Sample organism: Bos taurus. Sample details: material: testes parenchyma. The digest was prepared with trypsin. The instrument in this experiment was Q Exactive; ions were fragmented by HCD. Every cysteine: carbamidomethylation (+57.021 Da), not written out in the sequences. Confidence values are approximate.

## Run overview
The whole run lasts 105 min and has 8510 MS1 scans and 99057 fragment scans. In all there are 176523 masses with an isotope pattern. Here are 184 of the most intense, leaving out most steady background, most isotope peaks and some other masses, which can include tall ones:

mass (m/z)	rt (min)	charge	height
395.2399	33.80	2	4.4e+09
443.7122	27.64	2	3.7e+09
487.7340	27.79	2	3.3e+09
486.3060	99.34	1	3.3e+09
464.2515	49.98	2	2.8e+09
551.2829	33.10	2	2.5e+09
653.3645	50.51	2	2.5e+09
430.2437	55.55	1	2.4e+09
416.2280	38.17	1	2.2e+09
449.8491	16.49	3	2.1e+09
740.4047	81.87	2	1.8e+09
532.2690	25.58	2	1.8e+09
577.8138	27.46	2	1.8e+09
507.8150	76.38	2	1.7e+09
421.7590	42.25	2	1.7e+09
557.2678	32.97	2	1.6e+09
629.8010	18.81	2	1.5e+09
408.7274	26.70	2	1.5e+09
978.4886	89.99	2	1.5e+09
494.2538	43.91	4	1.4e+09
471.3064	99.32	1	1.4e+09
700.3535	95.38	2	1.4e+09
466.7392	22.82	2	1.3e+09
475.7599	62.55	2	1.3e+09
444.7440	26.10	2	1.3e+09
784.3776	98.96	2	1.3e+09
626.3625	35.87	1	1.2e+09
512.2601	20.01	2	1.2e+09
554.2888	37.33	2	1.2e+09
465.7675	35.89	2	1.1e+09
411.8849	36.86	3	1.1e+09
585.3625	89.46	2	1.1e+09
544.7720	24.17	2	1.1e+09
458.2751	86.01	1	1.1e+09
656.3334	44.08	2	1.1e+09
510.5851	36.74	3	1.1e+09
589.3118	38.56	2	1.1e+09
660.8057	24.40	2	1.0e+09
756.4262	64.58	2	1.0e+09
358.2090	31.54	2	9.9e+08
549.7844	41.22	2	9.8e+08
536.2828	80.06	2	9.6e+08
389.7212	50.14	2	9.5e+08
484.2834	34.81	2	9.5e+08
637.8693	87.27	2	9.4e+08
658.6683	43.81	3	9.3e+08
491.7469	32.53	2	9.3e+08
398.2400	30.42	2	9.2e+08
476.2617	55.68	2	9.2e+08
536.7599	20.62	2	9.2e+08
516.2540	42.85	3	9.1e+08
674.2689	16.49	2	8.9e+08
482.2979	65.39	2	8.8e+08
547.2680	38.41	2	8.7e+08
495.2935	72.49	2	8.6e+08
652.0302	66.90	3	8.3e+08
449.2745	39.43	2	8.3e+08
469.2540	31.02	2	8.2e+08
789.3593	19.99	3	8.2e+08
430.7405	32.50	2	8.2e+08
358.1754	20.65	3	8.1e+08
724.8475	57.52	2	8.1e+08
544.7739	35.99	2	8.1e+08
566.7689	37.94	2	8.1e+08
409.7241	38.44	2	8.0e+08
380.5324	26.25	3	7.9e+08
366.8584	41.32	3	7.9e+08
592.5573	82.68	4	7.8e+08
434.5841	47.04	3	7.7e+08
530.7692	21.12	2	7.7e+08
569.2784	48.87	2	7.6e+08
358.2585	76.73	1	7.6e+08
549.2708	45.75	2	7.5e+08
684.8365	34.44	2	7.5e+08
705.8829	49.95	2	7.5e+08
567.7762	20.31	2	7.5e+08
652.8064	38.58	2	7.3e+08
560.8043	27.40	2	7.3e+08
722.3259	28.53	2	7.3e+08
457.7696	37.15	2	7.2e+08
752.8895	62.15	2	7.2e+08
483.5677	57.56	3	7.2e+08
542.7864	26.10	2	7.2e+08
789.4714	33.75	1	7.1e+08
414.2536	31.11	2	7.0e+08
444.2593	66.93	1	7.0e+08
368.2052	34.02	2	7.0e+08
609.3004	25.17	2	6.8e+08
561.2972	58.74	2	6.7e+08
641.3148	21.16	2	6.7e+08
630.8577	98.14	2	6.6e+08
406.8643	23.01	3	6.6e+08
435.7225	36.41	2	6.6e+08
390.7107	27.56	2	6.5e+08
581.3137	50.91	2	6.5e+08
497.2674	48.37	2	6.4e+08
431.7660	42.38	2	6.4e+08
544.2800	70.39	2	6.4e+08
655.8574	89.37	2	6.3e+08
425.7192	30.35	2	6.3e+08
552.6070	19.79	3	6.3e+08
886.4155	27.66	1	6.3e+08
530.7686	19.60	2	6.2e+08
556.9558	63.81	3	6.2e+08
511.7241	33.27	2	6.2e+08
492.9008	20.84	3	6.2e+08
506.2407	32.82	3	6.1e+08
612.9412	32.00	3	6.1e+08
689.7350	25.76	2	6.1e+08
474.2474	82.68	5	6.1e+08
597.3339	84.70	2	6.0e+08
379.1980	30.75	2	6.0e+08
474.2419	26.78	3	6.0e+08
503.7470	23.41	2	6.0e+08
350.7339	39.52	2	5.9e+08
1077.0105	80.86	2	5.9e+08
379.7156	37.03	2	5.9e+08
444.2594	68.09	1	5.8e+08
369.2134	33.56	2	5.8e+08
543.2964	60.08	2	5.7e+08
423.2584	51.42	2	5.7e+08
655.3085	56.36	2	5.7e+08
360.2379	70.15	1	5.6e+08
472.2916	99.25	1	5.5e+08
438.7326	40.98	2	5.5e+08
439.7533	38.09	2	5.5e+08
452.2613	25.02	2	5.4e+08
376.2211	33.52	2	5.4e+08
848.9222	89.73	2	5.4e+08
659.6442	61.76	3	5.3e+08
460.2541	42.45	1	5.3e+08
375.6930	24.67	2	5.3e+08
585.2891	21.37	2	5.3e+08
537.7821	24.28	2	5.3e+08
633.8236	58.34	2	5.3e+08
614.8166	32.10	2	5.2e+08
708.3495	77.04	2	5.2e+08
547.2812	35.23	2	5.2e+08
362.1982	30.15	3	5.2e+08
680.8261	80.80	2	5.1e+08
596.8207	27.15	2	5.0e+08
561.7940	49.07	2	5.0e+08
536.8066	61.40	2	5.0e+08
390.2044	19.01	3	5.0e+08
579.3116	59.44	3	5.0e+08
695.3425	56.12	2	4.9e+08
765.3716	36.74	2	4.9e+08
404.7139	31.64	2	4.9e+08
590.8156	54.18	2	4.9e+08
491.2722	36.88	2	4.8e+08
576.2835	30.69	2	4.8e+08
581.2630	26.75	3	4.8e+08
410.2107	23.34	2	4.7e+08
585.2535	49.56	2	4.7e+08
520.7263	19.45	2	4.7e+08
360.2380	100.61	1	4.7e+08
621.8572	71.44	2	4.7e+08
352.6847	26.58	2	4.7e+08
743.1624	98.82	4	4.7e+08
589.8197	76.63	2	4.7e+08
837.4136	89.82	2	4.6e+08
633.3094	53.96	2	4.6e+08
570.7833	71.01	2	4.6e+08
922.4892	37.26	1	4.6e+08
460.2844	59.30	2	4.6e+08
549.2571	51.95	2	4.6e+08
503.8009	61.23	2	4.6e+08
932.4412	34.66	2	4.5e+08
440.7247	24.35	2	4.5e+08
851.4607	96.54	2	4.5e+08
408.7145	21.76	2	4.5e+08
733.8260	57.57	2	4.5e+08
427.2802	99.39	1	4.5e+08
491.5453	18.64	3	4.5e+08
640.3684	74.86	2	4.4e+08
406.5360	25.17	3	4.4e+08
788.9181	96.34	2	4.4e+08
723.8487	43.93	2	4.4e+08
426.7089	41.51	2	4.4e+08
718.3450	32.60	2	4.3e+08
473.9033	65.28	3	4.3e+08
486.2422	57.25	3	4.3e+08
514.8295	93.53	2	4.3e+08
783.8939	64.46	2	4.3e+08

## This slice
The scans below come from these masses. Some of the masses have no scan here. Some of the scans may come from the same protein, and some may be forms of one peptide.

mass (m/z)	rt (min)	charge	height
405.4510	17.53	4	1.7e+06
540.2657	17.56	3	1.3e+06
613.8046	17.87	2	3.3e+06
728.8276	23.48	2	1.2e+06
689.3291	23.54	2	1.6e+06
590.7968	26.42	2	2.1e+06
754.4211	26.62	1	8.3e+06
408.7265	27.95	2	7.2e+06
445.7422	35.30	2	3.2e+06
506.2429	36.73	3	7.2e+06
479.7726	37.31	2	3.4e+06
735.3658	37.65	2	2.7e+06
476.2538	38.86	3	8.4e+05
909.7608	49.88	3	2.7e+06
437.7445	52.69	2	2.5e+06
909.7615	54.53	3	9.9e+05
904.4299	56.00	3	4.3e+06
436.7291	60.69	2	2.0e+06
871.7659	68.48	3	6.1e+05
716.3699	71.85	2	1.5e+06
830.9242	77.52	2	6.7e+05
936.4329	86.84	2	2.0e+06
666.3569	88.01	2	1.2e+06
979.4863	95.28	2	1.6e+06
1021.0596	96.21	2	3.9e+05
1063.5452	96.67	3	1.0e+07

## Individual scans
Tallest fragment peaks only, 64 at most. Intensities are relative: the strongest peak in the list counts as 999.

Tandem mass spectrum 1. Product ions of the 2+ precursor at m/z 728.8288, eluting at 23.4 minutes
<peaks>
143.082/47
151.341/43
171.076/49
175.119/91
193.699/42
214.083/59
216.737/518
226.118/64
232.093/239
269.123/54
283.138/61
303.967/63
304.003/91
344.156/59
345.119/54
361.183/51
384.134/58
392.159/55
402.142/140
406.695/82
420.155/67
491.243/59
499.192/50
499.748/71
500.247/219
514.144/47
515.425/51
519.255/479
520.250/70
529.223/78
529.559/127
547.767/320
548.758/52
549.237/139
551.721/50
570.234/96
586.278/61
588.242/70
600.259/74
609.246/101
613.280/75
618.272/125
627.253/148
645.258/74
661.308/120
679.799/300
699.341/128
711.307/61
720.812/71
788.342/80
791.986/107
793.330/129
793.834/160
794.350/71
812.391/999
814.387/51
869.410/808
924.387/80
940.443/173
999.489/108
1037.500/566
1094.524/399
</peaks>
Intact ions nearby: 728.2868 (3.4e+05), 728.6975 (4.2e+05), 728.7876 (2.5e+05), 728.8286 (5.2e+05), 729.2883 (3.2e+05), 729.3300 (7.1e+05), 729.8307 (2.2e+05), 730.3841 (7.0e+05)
ID: SGSMGPAGP(ox)P(ox)GPAGER
Certainty: medium
Peak assignments:
175.12: y1
361.18: y3
699.34: y7
812.39: y8
406.70: y8 2+
869.41: y9
940.44: y10
1037.50: y11
519.26: y11 2+
1094.52: y12
547.77: y12 2+
613.28: y13 2+
232.09: b3
420.16: b5
588.24: b7
645.26: b8
344.16: y3-NH3
214.08: b3-H2O
345.12: b4-H2O
402.14: b5-H2O
499.19: b6-H2O
570.23: b7-H2O
627.25: b8-H2O
392.16: a5
143.08: internal-GP(ox)-CO
171.08: internal-GP(ox)
226.12: internal-GPA
283.14: internal-GPAG

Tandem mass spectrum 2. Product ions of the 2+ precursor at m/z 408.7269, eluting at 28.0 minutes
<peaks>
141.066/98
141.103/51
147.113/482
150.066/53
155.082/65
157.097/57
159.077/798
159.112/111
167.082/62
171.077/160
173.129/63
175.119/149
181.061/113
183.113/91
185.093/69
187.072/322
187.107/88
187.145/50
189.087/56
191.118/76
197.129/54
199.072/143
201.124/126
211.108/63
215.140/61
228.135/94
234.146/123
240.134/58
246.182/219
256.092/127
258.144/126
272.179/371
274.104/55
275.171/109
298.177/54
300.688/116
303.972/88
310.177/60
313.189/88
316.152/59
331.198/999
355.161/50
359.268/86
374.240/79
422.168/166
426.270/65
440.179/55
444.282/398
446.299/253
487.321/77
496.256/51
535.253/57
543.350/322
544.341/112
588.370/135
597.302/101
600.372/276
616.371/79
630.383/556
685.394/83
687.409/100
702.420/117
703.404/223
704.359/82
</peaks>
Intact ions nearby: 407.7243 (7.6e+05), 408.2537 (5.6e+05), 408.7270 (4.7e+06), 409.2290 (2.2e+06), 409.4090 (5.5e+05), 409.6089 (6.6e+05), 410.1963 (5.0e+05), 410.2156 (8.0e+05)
ID: DASVLPSK
Certainty: high
Peak assignments:
147.11: y1
234.15: y2
331.20: y3
444.28: y4
543.35: y5
272.18: y5 2+
630.38: y6
187.07: b2
274.10: b3
313.19: y3-H2O
426.27: y4-H2O
256.09: b3-H2O
355.16: b4-H2O
159.08: a2
157.10: internal-PS-CO
159.11: internal-SV-CO
167.08: internal-PS-H2O
185.09: internal-PS
187.11: internal-SV
240.13: internal-ASV-H2O
258.14: internal-ASV
298.18: internal-LPS

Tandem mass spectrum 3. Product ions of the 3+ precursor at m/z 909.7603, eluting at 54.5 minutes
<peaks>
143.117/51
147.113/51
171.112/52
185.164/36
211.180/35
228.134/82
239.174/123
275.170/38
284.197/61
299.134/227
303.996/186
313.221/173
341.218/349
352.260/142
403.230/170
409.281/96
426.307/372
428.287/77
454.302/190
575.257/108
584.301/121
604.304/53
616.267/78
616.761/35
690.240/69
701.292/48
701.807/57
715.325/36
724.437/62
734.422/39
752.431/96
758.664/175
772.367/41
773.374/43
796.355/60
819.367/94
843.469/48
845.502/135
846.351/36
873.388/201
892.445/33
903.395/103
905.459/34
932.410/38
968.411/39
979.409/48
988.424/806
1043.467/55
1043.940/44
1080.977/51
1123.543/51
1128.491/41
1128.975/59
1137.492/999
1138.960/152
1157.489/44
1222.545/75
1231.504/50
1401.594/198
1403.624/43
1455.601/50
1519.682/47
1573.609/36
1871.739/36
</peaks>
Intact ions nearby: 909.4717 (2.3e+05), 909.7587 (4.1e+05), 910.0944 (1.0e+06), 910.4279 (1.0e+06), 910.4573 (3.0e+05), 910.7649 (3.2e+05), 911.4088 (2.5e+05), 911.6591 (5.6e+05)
ID: GLLGLP(ox)GQP(ox)GPP(ox)GHP(ox)GP(ox)P(ox)GEP(ox)GMDGAAGK
Certainty: very low
Close rivals: GLLGLP(ox)GQP(ox)GPP(ox)GHP(ox)GP(ox)P(ox)GEPGM(ox)DGAAGK - very low
The doubt is over which residue is modified.
Peak assignments, taking the likeliest candidate:
147.11: y1
275.17: y3
403.23: y5
819.37: y9
616.27: y13 2+
1401.59: y15
903.40: y19 2+
988.42: y21 2+
1137.49: y24 2+
1222.55: y26 2+
171.11: b2
284.20: b3
341.22: b4
454.30: b5
752.43: b8
846.35: y18-NH3 2+
1043.94: y22-NH3 2+
1128.49: y24-H2O 2+
1128.98: y24-NH3 2+
734.42: b8-H2O
143.12: a2
313.22: a4
426.31: a5
724.44: a8
299.13: internal-P(ox)GQ
575.26: internal-P(ox)GPP(ox)GH

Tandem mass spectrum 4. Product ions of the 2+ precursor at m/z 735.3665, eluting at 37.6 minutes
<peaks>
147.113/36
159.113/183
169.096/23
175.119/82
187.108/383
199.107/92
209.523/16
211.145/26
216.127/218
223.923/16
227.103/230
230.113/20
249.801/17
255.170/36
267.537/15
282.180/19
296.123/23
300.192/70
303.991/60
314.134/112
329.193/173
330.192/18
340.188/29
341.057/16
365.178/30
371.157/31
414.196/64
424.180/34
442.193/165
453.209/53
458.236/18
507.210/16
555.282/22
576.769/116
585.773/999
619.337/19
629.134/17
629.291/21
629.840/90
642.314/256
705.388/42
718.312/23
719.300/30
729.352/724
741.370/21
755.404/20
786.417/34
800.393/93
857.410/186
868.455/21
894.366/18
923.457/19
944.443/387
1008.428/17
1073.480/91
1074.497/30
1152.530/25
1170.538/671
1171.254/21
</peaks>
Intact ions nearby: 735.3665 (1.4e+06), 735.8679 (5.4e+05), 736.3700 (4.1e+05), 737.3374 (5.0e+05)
ID: SVLPESGAPSSEPGR
Certainty: high
Peak assignments:
175.12: y1
329.19: y3
458.24: y4
729.35: y7
365.18: y7 2+
800.39: y8
857.41: y9
944.44: y10
1073.48: y11
1170.54: y12
585.77: y12 2+
642.31: y13 2+
187.11: b2
300.19: b3
741.37: b8
1152.53: y12-H2O
576.77: y12-H2O 2+
169.10: b2-H2O
282.18: b3-H2O
159.11: a2
199.11: internal-PE-CO
211.15: internal-LP
227.10: internal-PE
296.12: internal-PES-H2O
314.13: internal-PES
340.19: internal-LPE
371.16: internal-PESG
442.19: internal-PESGA

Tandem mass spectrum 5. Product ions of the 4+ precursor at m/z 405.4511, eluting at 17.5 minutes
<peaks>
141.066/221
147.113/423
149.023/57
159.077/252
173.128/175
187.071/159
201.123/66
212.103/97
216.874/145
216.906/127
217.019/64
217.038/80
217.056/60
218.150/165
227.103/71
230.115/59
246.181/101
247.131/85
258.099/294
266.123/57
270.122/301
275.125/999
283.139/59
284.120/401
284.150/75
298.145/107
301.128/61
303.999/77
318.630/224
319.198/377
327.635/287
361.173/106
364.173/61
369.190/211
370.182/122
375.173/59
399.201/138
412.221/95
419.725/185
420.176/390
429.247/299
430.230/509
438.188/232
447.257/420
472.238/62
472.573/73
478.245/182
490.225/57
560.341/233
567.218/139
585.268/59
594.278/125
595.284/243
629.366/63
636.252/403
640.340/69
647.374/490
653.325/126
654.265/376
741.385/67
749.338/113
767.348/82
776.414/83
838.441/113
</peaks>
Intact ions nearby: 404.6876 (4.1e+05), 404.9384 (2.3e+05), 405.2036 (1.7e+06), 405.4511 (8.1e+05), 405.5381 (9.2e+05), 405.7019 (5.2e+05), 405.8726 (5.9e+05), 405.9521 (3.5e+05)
ID: GEPRDPEPTHQEVK
Certainty: high
Peak assignments:
147.11: y1
246.18: y2
640.34: y5
741.39: y6
838.44: y7
419.73: y7 2+
478.25: y12 3+
187.07: b2
490.23: b9 2+
212.10: b4-NH3 2+
159.08: a2

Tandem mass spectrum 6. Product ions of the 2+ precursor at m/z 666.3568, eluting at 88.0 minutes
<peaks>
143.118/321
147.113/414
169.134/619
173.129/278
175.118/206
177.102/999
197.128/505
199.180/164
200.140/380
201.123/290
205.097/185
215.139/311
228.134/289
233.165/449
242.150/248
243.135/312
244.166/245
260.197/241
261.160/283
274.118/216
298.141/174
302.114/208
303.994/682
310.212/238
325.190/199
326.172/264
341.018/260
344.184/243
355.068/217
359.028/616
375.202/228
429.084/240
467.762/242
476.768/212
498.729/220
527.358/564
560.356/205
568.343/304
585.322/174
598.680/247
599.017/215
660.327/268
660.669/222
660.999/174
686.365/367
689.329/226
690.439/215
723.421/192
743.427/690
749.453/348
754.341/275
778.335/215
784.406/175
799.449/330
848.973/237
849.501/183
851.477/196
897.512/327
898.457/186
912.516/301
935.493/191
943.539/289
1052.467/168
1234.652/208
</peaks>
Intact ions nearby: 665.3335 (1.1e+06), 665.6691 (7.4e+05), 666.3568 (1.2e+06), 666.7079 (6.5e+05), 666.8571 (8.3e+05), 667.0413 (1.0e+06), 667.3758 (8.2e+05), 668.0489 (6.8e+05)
ID: LETIQAQLDSLT
Certainty: fairly high
Peak assignments:
243.14: b2
344.18: b3
585.32: b5
897.51: b8
326.17: b3-H2O
215.14: a2

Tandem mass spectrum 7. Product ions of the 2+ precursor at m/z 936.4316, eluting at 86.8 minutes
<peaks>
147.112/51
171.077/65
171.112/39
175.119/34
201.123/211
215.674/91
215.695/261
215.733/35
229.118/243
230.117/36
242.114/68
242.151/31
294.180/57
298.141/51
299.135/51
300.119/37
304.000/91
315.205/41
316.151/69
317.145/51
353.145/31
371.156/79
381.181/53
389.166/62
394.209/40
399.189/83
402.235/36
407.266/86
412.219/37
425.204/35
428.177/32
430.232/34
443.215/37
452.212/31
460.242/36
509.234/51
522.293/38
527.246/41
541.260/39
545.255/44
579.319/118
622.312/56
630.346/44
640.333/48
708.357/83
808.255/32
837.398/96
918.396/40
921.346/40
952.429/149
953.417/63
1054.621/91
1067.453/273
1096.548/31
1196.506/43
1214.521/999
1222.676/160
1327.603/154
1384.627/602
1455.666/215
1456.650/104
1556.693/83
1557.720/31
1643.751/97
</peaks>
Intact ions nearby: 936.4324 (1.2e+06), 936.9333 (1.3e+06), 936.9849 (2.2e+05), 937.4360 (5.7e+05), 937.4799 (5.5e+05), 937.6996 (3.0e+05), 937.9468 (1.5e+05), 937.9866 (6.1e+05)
ID: VESTAGIFDDEEGDLFK
Certainty: high
Peak assignments:
147.11: y1
294.18: y2
407.27: y3
522.29: y4
579.32: y5
708.36: y6
837.40: y7
952.43: y8
1067.45: y9
1214.52: y10
1327.60: y11
1384.63: y12
1455.67: y13
1643.75: y15
229.12: b2
316.15: b3
545.26: b6
1196.51: y10-H2O
298.14: b3-H2O
399.19: b4-H2O
527.25: b6-H2O
640.33: b7-H2O
201.12: a2
171.11: internal-GI
242.15: internal-AGI
317.15: internal-STAG
389.17: internal-ESTA

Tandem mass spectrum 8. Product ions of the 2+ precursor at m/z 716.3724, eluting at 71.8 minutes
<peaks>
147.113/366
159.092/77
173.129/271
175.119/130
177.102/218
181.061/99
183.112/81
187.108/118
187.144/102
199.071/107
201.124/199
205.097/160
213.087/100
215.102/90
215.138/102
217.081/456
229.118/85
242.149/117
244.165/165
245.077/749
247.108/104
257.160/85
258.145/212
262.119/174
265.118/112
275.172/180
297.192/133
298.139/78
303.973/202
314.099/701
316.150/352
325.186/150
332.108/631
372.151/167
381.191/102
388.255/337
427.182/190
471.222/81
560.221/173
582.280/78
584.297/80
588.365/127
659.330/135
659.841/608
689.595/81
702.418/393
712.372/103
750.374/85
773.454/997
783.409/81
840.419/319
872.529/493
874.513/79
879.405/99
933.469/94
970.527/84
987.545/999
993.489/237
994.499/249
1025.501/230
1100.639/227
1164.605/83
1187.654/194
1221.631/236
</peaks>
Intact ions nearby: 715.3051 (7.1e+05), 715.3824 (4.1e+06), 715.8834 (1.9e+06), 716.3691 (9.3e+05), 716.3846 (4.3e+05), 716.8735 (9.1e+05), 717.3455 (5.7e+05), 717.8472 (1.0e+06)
ID: DESLDVANSILQK
Certainty: high
Peak assignments:
147.11: y1
275.17: y2
388.26: y3
588.37: y5
702.42: y6
773.45: y7
872.53: y8
987.55: y9
1100.64: y10
1187.65: y11
245.08: b2
332.11: b3
560.22: b5
257.16: y2-H2O
258.15: y2-NH3
970.53: y9-NH3
314.10: b3-H2O
427.18: b4-H2O
217.08: a2
173.13: internal-SL-CO
183.11: internal-SL-H2O
187.11: internal-DV-CO
201.12: internal-SL
215.10: internal-DV
229.12: internal-LD
242.15: internal-LQ
298.14: internal-SLD-H2O
316.15: internal-SLD
Likely co-fragmented peptide: GFGFGQGAGALVHSE/2 at m/z 717.35, with b2 205.10, b3 262.12, y3 372.15, y4 471.22, y9 840.42, y11 1025.50

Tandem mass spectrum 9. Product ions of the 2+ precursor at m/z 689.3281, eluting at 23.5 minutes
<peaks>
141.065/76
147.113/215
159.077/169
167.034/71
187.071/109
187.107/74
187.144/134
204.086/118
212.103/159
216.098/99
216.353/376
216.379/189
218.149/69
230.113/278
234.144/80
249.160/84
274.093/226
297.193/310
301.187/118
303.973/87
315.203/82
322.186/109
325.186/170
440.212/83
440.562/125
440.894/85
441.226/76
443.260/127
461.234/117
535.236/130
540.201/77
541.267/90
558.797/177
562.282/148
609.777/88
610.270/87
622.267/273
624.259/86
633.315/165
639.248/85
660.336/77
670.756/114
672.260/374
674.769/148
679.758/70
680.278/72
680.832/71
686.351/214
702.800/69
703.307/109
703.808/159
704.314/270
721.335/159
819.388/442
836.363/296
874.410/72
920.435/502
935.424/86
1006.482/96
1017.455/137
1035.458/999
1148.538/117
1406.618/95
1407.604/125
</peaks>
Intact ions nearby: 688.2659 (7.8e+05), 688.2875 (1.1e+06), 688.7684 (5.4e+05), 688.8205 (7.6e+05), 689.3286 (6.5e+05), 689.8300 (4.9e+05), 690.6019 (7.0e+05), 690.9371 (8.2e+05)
ID: AGTIDTGEATGGEAK
Certainty: high
Peak assignments:
147.11: y1
218.15: y2
461.23: y5
562.28: y6
633.32: y7
819.39: y9
920.44: y10
1035.46: y11
1148.54: y12
230.11: b3
1017.46: y11-H2O
212.10: b3-H2O
325.19: b4-H2O
440.21: b5-H2O
541.27: b6-H2O
216.10: internal-TGG

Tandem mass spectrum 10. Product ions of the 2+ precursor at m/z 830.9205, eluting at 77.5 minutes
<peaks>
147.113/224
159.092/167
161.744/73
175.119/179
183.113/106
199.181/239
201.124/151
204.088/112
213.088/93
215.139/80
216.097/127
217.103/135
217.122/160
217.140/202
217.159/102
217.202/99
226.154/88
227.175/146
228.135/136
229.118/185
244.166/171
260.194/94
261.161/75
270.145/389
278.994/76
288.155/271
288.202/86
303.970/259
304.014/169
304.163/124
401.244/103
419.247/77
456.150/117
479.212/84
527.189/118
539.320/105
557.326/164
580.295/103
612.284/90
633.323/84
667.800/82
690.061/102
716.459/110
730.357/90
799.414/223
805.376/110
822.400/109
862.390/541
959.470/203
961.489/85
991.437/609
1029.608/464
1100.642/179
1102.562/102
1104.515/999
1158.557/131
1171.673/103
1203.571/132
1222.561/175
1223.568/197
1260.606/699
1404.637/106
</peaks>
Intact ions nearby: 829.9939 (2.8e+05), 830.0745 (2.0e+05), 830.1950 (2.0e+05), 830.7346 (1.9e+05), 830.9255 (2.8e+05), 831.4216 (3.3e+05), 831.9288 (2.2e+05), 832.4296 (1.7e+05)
ID: SSIIGVIEGGDVTEER
Certainty: high
Peak assignments:
175.12: y1
304.16: y2
633.32: y5
805.38: y7
862.39: y8
991.44: y9
1104.52: y10
1203.57: y11
1260.61: y12
288.16: b3
401.24: b4
557.33: b6
270.15: b3-H2O
539.32: b6-H2O
822.40: p-NH3 2+
183.11: internal-SI-H2O
199.18: internal-II-CO
201.12: internal-SI
227.18: internal-II

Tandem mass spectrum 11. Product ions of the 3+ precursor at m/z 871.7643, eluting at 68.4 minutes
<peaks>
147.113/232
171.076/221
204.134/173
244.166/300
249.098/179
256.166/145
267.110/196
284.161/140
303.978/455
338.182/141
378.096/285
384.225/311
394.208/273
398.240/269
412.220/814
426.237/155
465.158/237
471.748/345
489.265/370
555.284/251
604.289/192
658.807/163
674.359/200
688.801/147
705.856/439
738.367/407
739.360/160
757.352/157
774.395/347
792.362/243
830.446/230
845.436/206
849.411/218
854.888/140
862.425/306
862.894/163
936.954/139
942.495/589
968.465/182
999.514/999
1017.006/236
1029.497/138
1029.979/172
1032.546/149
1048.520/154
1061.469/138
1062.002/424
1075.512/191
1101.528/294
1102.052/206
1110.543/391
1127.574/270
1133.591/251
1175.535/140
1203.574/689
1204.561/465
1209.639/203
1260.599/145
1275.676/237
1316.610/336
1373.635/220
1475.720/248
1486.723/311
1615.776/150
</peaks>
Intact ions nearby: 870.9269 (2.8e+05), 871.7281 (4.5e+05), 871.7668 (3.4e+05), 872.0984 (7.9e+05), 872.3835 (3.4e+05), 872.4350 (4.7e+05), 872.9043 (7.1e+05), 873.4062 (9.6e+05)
ID: GPSGLP(ox)GPP(ox)GPP(ox)GSP(ox)GIQGPAGLDGLDGK
Certainty: low
Peak assignments:
147.11: y1
204.13: y2
489.27: y5
604.29: y6
774.40: y8
845.44: y9
942.50: y10
471.75: y10 2+
999.51: y11
1127.57: y12
705.86: y15 2+
1101.53: y24 2+
412.22: b5
849.41: b10
1203.57: b14
1316.61: b15
1373.64: b16
1486.72: b17
1110.54: y12-NH3
555.28: y12-H2O 2+
394.21: b5-H2O
384.23: a5
171.08: internal-P(ox)G
284.16: internal-GLP(ox)

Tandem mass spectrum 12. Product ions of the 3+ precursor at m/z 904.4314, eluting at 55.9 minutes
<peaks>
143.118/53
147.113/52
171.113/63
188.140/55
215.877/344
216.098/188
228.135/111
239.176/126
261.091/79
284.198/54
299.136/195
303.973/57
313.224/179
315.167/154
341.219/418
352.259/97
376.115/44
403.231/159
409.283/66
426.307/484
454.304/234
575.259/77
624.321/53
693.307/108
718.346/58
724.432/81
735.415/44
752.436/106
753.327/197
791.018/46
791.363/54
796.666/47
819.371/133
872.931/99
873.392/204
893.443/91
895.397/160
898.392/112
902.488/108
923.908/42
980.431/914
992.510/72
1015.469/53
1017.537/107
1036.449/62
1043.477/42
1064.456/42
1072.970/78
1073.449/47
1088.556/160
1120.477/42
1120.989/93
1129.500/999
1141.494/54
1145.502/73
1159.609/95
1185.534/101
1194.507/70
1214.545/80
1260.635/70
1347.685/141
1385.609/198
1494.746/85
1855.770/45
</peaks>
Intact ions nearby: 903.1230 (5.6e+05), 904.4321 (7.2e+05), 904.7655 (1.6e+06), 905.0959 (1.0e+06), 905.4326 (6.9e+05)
ID: GLLGLP(ox)GQP(ox)GP(ox)PGHP(ox)GPP(ox)GEPGM(ox)DGAAGK
Certainty: very low
Close rivals: GLLGLP(ox)GQP(ox)GPP(ox)GHP(ox)GP(ox)PGEPGM(ox)DGAAGK - very low; GLLGLP(ox)GQP(ox)GP(ox)PGHP(ox)GP(ox)PGEP(ox)GMDGAAGK - very low
The doubt is over which residue is modified.
Peak assignments, taking the likeliest candidate:
147.11: y1
403.23: y5
819.37: y9
1385.61: y15
693.31: y15 2+
895.40: y19 2+
923.91: y20 2+
980.43: y21 2+
1072.97: y23 2+
1129.50: y24 2+
1214.55: y26 2+
171.11: b2
284.20: b3
341.22: b4
454.30: b5
752.44: b8
753.33: y16-NH3 2+
1064.46: y23-NH3 2+
1120.99: y24-NH3 2+
1017.54: b11-H2O
143.12: a2
313.22: a4
426.31: a5
724.43: a8
299.14: internal-P(ox)GQ
575.26: internal-P(ox)GP(ox)PGH

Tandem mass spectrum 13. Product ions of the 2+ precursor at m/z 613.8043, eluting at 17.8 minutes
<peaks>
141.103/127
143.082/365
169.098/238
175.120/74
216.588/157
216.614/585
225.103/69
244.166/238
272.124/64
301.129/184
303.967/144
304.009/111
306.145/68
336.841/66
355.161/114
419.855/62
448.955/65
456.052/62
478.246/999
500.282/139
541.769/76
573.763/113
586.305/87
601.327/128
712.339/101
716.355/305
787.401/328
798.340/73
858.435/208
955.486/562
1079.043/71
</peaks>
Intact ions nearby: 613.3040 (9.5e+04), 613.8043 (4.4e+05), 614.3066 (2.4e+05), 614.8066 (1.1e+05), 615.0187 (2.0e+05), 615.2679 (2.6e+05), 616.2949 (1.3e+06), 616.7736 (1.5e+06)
ID: AAEPAADTGAQPK
Certainty: high
Peak assignments:
244.17: y2
500.28: y5
601.33: y6
716.36: y7
787.40: y8
858.44: y9
955.49: y10
478.25: y10 2+
143.08: b2
272.12: b3
141.10: internal-PA-CO
169.10: internal-PA
355.16: internal-PAAD

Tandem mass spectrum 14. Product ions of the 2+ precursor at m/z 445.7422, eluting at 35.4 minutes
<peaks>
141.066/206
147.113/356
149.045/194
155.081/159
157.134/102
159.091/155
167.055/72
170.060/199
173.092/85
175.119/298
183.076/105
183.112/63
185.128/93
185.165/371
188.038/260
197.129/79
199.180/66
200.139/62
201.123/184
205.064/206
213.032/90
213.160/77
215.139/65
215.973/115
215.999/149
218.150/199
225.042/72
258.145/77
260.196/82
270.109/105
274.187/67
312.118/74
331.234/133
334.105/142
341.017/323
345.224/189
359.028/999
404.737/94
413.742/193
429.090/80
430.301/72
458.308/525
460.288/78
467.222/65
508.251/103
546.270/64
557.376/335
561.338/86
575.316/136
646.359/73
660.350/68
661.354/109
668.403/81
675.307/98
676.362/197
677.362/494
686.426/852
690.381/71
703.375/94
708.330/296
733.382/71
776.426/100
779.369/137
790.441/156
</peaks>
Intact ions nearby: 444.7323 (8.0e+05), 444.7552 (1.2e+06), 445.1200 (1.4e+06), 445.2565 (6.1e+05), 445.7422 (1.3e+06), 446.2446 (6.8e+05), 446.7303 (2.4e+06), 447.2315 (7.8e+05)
ID: GM(ox)EVLAVR
Certainty: high
Peak assignments:
175.12: y1
274.19: y2
345.22: y3
458.31: y4
557.38: y5
205.06: b2
334.11: b3
668.40: y6-H2O
141.07: b2-CH4SO
270.11: b3-CH4SO
413.74: p-CH4SO 2+

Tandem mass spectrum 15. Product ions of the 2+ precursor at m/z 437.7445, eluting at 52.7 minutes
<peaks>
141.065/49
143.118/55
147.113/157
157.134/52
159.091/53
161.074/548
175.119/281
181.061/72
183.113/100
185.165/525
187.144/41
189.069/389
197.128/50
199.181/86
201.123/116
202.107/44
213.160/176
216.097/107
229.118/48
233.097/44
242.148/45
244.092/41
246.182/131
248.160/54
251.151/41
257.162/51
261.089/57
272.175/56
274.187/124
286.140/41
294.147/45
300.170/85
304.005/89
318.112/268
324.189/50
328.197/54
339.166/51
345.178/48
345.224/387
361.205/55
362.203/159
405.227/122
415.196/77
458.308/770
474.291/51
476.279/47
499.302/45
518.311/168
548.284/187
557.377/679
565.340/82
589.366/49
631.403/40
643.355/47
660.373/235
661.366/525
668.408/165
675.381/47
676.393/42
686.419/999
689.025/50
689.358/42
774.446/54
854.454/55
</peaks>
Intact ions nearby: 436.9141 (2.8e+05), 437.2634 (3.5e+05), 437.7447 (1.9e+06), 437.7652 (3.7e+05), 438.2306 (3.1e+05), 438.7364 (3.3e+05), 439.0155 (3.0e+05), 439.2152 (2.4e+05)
Against scan 14, the neutral mass is about 16.00 Da lighter. Recurring here: that scan's y1, y2, y3, y4 and y5. Moved by the same mass: scan 14's b2 to 189.07, b3 to 318.11.
ID: GMEVLAVR
Certainty: high
Peak assignments:
175.12: y1
274.19: y2
345.22: y3
458.31: y4
557.38: y5
686.42: y6
189.07: b2
318.11: b3
257.16: y2-NH3
328.20: y3-NH3
668.41: y6-H2O
161.07: a2
185.17: internal-VL-CO
201.12: internal-EV-CO
213.16: internal-VL
229.12: internal-EV
233.10: internal-ME-CO
261.09: internal-ME

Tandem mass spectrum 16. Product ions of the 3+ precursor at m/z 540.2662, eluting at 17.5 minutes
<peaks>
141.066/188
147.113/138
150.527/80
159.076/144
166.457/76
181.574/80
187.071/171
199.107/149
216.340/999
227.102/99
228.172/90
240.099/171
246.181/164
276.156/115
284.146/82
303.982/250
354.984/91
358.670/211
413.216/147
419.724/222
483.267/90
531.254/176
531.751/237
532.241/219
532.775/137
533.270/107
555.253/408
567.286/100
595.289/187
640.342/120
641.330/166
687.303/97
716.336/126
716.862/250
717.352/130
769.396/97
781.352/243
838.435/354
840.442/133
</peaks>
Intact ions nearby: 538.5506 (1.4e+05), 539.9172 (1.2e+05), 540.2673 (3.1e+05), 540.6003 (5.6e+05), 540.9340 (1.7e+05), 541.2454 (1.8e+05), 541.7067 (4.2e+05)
The same neutral mass as scan 5, in a different charge state and at about the same time. Shared peaks include that scan's b2, y1, y2, y5, y7 and y7 2+.
ID: GEPRDPEPTHQEVK
Certainty: fairly high
Peak assignments:
147.11: y1
246.18: y2
640.34: y5
838.44: y7
419.72: y7 2+
532.78: y9 2+
716.86: y12 2+
187.07: b2
555.25: b5
781.35: b7
687.30: b12 2+
228.17: y2-H2O
159.08: a2

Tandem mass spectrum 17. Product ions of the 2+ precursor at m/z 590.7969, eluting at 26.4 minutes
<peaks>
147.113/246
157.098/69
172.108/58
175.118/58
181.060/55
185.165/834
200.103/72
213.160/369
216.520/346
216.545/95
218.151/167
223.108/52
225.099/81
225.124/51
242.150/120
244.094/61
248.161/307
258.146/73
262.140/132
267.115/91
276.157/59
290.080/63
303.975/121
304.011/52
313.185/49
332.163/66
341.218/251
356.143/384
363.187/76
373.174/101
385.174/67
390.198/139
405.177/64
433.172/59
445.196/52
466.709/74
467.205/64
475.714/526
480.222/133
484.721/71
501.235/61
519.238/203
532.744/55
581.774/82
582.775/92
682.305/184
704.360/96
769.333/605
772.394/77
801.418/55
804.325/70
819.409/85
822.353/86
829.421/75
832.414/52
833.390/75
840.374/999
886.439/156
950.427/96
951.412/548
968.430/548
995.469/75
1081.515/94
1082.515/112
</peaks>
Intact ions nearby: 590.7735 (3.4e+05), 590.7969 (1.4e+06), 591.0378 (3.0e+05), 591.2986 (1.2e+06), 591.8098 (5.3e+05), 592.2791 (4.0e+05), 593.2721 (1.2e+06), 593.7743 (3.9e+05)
ID: VLQASYEQDK
Certainty: high
Peak assignments:
147.11: y1
262.14: y2
390.20: y3
519.24: y4
682.31: y5
769.33: y6
385.17: y6 2+
840.37: y7
968.43: y8
484.72: y8 2+
1081.52: y9
213.16: b2
341.22: b3
373.17: y3-NH3
501.24: y4-H2O
950.43: y8-H2O
951.41: y8-NH3
475.71: y8-H2O 2+
532.74: y9-NH3 2+
185.17: a2
172.11: internal-QA-CO
200.10: internal-QA
242.15: internal-LQ
244.09: internal-QD
313.19: internal-LQA
1082.52: y9 isotope

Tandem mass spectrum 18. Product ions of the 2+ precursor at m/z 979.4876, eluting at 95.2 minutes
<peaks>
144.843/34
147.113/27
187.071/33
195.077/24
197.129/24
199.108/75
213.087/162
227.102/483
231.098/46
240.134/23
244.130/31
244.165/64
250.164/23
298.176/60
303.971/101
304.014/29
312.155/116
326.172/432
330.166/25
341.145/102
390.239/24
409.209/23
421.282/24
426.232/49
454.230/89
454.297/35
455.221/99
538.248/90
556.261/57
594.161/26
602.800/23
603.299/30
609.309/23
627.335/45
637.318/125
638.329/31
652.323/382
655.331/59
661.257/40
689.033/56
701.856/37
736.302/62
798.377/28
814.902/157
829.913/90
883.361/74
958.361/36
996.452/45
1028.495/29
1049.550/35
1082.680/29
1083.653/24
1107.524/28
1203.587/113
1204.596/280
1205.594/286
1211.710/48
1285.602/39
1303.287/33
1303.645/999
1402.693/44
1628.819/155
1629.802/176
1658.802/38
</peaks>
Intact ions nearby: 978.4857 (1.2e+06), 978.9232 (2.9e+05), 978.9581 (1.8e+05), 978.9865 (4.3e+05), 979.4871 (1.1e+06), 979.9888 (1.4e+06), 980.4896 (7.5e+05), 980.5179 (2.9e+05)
ID: ETVPEVPPLLFSDEEEK
Certainty: high
Peak assignments:
147.11: y1
736.30: y6
883.36: y7
996.45: y8
1303.65: y11
652.32: y11 2+
1402.69: y12
701.86: y12 2+
1628.82: y14
814.90: y14 2+
231.10: b2
330.17: b3
556.26: b5
655.33: b6
213.09: b2-H2O
312.16: b3-H2O
409.21: b4-H2O
538.25: b5-H2O
637.32: b6-H2O
627.34: a6
197.13: internal-VP
199.11: internal-PE-CO
227.10: internal-PE
298.18: internal-TVP
326.17: internal-VPE
421.28: internal-PPLL

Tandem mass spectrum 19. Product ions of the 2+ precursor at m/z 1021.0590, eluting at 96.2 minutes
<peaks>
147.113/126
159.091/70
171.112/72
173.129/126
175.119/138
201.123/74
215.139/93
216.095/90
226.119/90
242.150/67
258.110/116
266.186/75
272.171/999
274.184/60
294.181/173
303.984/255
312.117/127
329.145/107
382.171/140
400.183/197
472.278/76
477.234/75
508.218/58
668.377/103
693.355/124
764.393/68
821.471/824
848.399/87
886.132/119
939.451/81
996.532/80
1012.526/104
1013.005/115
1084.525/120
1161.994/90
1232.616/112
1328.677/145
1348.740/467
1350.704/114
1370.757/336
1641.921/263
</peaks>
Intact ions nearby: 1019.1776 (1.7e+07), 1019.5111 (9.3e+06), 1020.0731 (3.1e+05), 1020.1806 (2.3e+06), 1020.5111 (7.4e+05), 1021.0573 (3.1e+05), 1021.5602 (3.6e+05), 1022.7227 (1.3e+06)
ID: QEAAPPVPAALQSLPALDPR
Certainty: fairly high
Peak assignments:
175.12: y1
272.17: y2
668.38: y6
996.53: y9
1348.74: y13
1641.92: y16
821.47: y16 2+
258.11: b2
329.15: b3
400.18: b4
693.36: b7
312.12: b3-NH3
382.17: b4-H2O
1012.53: p-NH3 2+
173.13: internal-SL-CO
201.12: internal-SL
242.15: internal-LQ
294.18: internal-PPV

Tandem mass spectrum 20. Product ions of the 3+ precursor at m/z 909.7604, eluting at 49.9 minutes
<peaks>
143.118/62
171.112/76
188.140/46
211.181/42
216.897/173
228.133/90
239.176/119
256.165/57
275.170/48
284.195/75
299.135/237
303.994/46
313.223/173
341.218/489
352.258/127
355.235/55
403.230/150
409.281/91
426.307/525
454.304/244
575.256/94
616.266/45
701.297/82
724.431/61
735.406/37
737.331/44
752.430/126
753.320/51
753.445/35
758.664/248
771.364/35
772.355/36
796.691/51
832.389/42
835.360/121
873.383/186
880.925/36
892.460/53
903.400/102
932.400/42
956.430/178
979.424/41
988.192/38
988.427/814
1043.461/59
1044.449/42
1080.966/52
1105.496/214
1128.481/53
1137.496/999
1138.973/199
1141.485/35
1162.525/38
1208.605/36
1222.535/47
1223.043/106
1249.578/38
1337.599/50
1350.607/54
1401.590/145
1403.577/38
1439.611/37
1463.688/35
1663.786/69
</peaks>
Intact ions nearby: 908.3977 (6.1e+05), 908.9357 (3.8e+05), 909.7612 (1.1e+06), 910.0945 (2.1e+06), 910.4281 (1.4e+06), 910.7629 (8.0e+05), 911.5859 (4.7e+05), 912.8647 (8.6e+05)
ID: GLLGLP(ox)GQP(ox)GPP(ox)GHP(ox)GPP(ox)GEP(ox)GM(ox)DGAAGK
Certainty: very low
Peak assignments:
275.17: y3
403.23: y5
835.36: y9
616.27: y13 2+
1401.59: y15
701.30: y15 2+
903.40: y19 2+
988.43: y21 2+
1080.97: y23 2+
1137.50: y24 2+
1222.54: y26 2+
171.11: b2
284.20: b3
341.22: b4
454.30: b5
752.43: b8
1105.50: b23 2+
771.36: y9-CH4SO
1337.60: y15-CH4SO
956.43: y21-CH4SO 2+
979.42: y21-H2O 2+
1043.46: y22-H2O 2+
1128.48: y24-H2O 2+
735.41: b8-NH3
143.12: a2
313.22: a4
426.31: a5
724.43: a8
299.14: internal-P(ox)GQ
575.26: internal-P(ox)GPP(ox)GH
1223.04: y26 2+ isotope

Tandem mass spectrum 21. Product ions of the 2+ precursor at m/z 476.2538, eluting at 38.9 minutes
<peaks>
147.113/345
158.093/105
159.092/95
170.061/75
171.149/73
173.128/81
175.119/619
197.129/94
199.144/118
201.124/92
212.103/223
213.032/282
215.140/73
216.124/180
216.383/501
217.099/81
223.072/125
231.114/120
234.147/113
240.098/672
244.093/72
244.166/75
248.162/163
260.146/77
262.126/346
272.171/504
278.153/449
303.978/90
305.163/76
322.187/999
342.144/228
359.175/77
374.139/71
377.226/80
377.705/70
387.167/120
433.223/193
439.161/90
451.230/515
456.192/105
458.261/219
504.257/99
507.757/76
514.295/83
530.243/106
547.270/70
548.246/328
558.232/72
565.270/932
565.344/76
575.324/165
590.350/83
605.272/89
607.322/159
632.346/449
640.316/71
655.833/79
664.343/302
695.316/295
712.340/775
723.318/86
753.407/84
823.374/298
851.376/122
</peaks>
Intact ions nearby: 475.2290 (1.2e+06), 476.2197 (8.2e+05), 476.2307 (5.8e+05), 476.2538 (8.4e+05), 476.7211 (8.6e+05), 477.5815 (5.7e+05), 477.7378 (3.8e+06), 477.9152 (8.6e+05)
ID: unassigned

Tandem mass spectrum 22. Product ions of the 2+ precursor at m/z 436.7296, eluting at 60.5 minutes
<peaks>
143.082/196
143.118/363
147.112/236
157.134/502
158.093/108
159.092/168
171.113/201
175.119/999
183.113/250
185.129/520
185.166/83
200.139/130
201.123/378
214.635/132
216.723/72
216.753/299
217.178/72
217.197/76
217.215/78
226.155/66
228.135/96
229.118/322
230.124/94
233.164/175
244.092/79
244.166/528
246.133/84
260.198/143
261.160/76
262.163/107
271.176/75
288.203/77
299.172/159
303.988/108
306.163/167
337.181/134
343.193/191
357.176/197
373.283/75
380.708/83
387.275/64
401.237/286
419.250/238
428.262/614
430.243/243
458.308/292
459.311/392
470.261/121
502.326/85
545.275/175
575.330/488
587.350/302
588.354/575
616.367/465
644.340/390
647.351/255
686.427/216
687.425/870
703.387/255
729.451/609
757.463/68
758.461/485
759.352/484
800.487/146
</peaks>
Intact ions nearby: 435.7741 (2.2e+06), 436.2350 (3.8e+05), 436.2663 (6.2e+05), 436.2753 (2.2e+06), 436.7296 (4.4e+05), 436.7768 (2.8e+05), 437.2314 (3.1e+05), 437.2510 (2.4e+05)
ID: LDVDWPK
Certainty: high
Peak assignments:
147.11: y1
244.17: y2
430.24: y3
545.28: y4
644.34: y5
229.12: b2
226.16: y2-H2O
201.12: a2
159.09: W immonium
230.12: b2 isotope
Likely co-fragmented peptide: AALNELLK/2 at m/z 436.27, with b2 143.08, y2 260.20, y4 502.33, y5 616.37, y6 729.45, y7 800.49

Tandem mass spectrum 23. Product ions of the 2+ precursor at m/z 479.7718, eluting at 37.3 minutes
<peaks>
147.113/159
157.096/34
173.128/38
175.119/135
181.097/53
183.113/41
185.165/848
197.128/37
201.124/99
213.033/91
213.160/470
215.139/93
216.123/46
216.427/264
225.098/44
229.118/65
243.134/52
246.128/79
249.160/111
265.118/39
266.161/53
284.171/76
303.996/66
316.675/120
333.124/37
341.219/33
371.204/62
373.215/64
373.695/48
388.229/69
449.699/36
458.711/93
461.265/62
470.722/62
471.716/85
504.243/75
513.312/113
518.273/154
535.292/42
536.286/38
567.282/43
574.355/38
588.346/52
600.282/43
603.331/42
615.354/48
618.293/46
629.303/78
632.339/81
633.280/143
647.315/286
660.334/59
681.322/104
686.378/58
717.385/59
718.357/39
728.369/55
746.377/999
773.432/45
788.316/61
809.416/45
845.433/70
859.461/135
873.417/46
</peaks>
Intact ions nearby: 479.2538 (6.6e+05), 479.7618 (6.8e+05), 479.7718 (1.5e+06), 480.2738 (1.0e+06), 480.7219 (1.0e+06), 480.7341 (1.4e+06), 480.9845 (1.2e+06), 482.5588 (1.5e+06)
ID: VLVEFSHK
Certainty: high
Peak assignments:
147.11: y1
284.17: y2
371.20: y3
518.27: y4
647.32: y5
746.38: y6
373.70: y6 2+
859.46: y7
213.16: b2
266.16: y2-H2O
629.30: y5-H2O
728.37: y6-H2O
185.17: a2
201.12: internal-VE-CO
225.10: internal-SH
229.12: internal-VE

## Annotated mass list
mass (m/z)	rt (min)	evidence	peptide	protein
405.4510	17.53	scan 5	GEPRDPEPTHQEVK	WASHC2A
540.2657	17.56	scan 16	GEPRDPEPTHQEVK	WASHC2A
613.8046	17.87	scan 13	AAEPAADTGAQPK	ZC3H4
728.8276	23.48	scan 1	SGSMGPAGP(ox)P(ox)GPAGER (uncertain)	COL16A1, if the peptide is right
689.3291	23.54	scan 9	AGTIDTGEATGGEAK	PHF3
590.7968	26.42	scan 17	VLQASYEQDK	CCDC69
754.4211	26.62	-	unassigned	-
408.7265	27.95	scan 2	DASVLPSK	WASHC2A
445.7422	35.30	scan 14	GM(ox)EVLAVR	SIL1
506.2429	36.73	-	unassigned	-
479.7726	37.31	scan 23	VLVEFSHK	COMMD10
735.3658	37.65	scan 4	SVLPESGAPSSEPGR	WASHC2A
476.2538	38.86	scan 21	unassigned	-
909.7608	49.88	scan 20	GLLGLP(ox)GQP(ox)GPP(ox)GHP(ox)GPP(ox)GEP(ox)GM(ox)DGAAGK (only a guess)	COL16A1, if the peptide is right
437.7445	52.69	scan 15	GMEVLAVR	SIL1
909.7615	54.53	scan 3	GLLGLP(ox)GQP(ox)GPP(ox)GHP(ox)GP(ox)P(ox)GEP(ox)GMDGAAGK (only a guess)	COL16A1, if the peptide is right
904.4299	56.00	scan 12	GLLGLP(ox)GQP(ox)GP(ox)PGHP(ox)GPP(ox)GEPGM(ox)DGAAGK (only a guess)	COL16A1, if the peptide is right
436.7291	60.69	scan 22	LDVDWPK	NHLRC3
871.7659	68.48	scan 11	GPSGLP(ox)GPP(ox)GPP(ox)GSP(ox)GIQGPAGLDGLDGK (uncertain)	COL16A1, if the peptide is right
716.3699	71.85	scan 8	DESLDVANSILQK	5'-nucleotidase (A0A3Q1MUV7)
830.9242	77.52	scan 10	SSIIGVIEGGDVTEER	QTRT2
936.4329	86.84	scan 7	VESTAGIFDDEEGDLFK	WASHC2A
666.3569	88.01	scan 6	LETIQAQLDSLT	COMMD10
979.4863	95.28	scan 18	ETVPEVPPLLFSDEEEK	WASHC2A
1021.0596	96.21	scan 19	QEAAPPVPAALQSLPALDPR	ZC3H4
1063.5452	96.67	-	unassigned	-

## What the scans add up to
- Scans 2, 4, 5, 7, 16 and 18: 5 peptides of WASH complex subunit 2A (WASHC2A, F1MTG3). These scans cover residues 474-490, 556-563, 640-653, 713-729 and 978-992 of its 1333 residues.
- Scans 6 and 23: 2 peptides of COMM domain containing 10 (COMMD10, A4FUB5). These scans cover residues 175-182 and 191-202 of its 202 residues.
- Scans 13 and 19: 2 peptides of Zinc finger CCCH domain-containing protein 4 (ZC3H4, A0AAA9SY77). These scans cover residues 1003-1022 and 1172-1184 of its 1316 residues.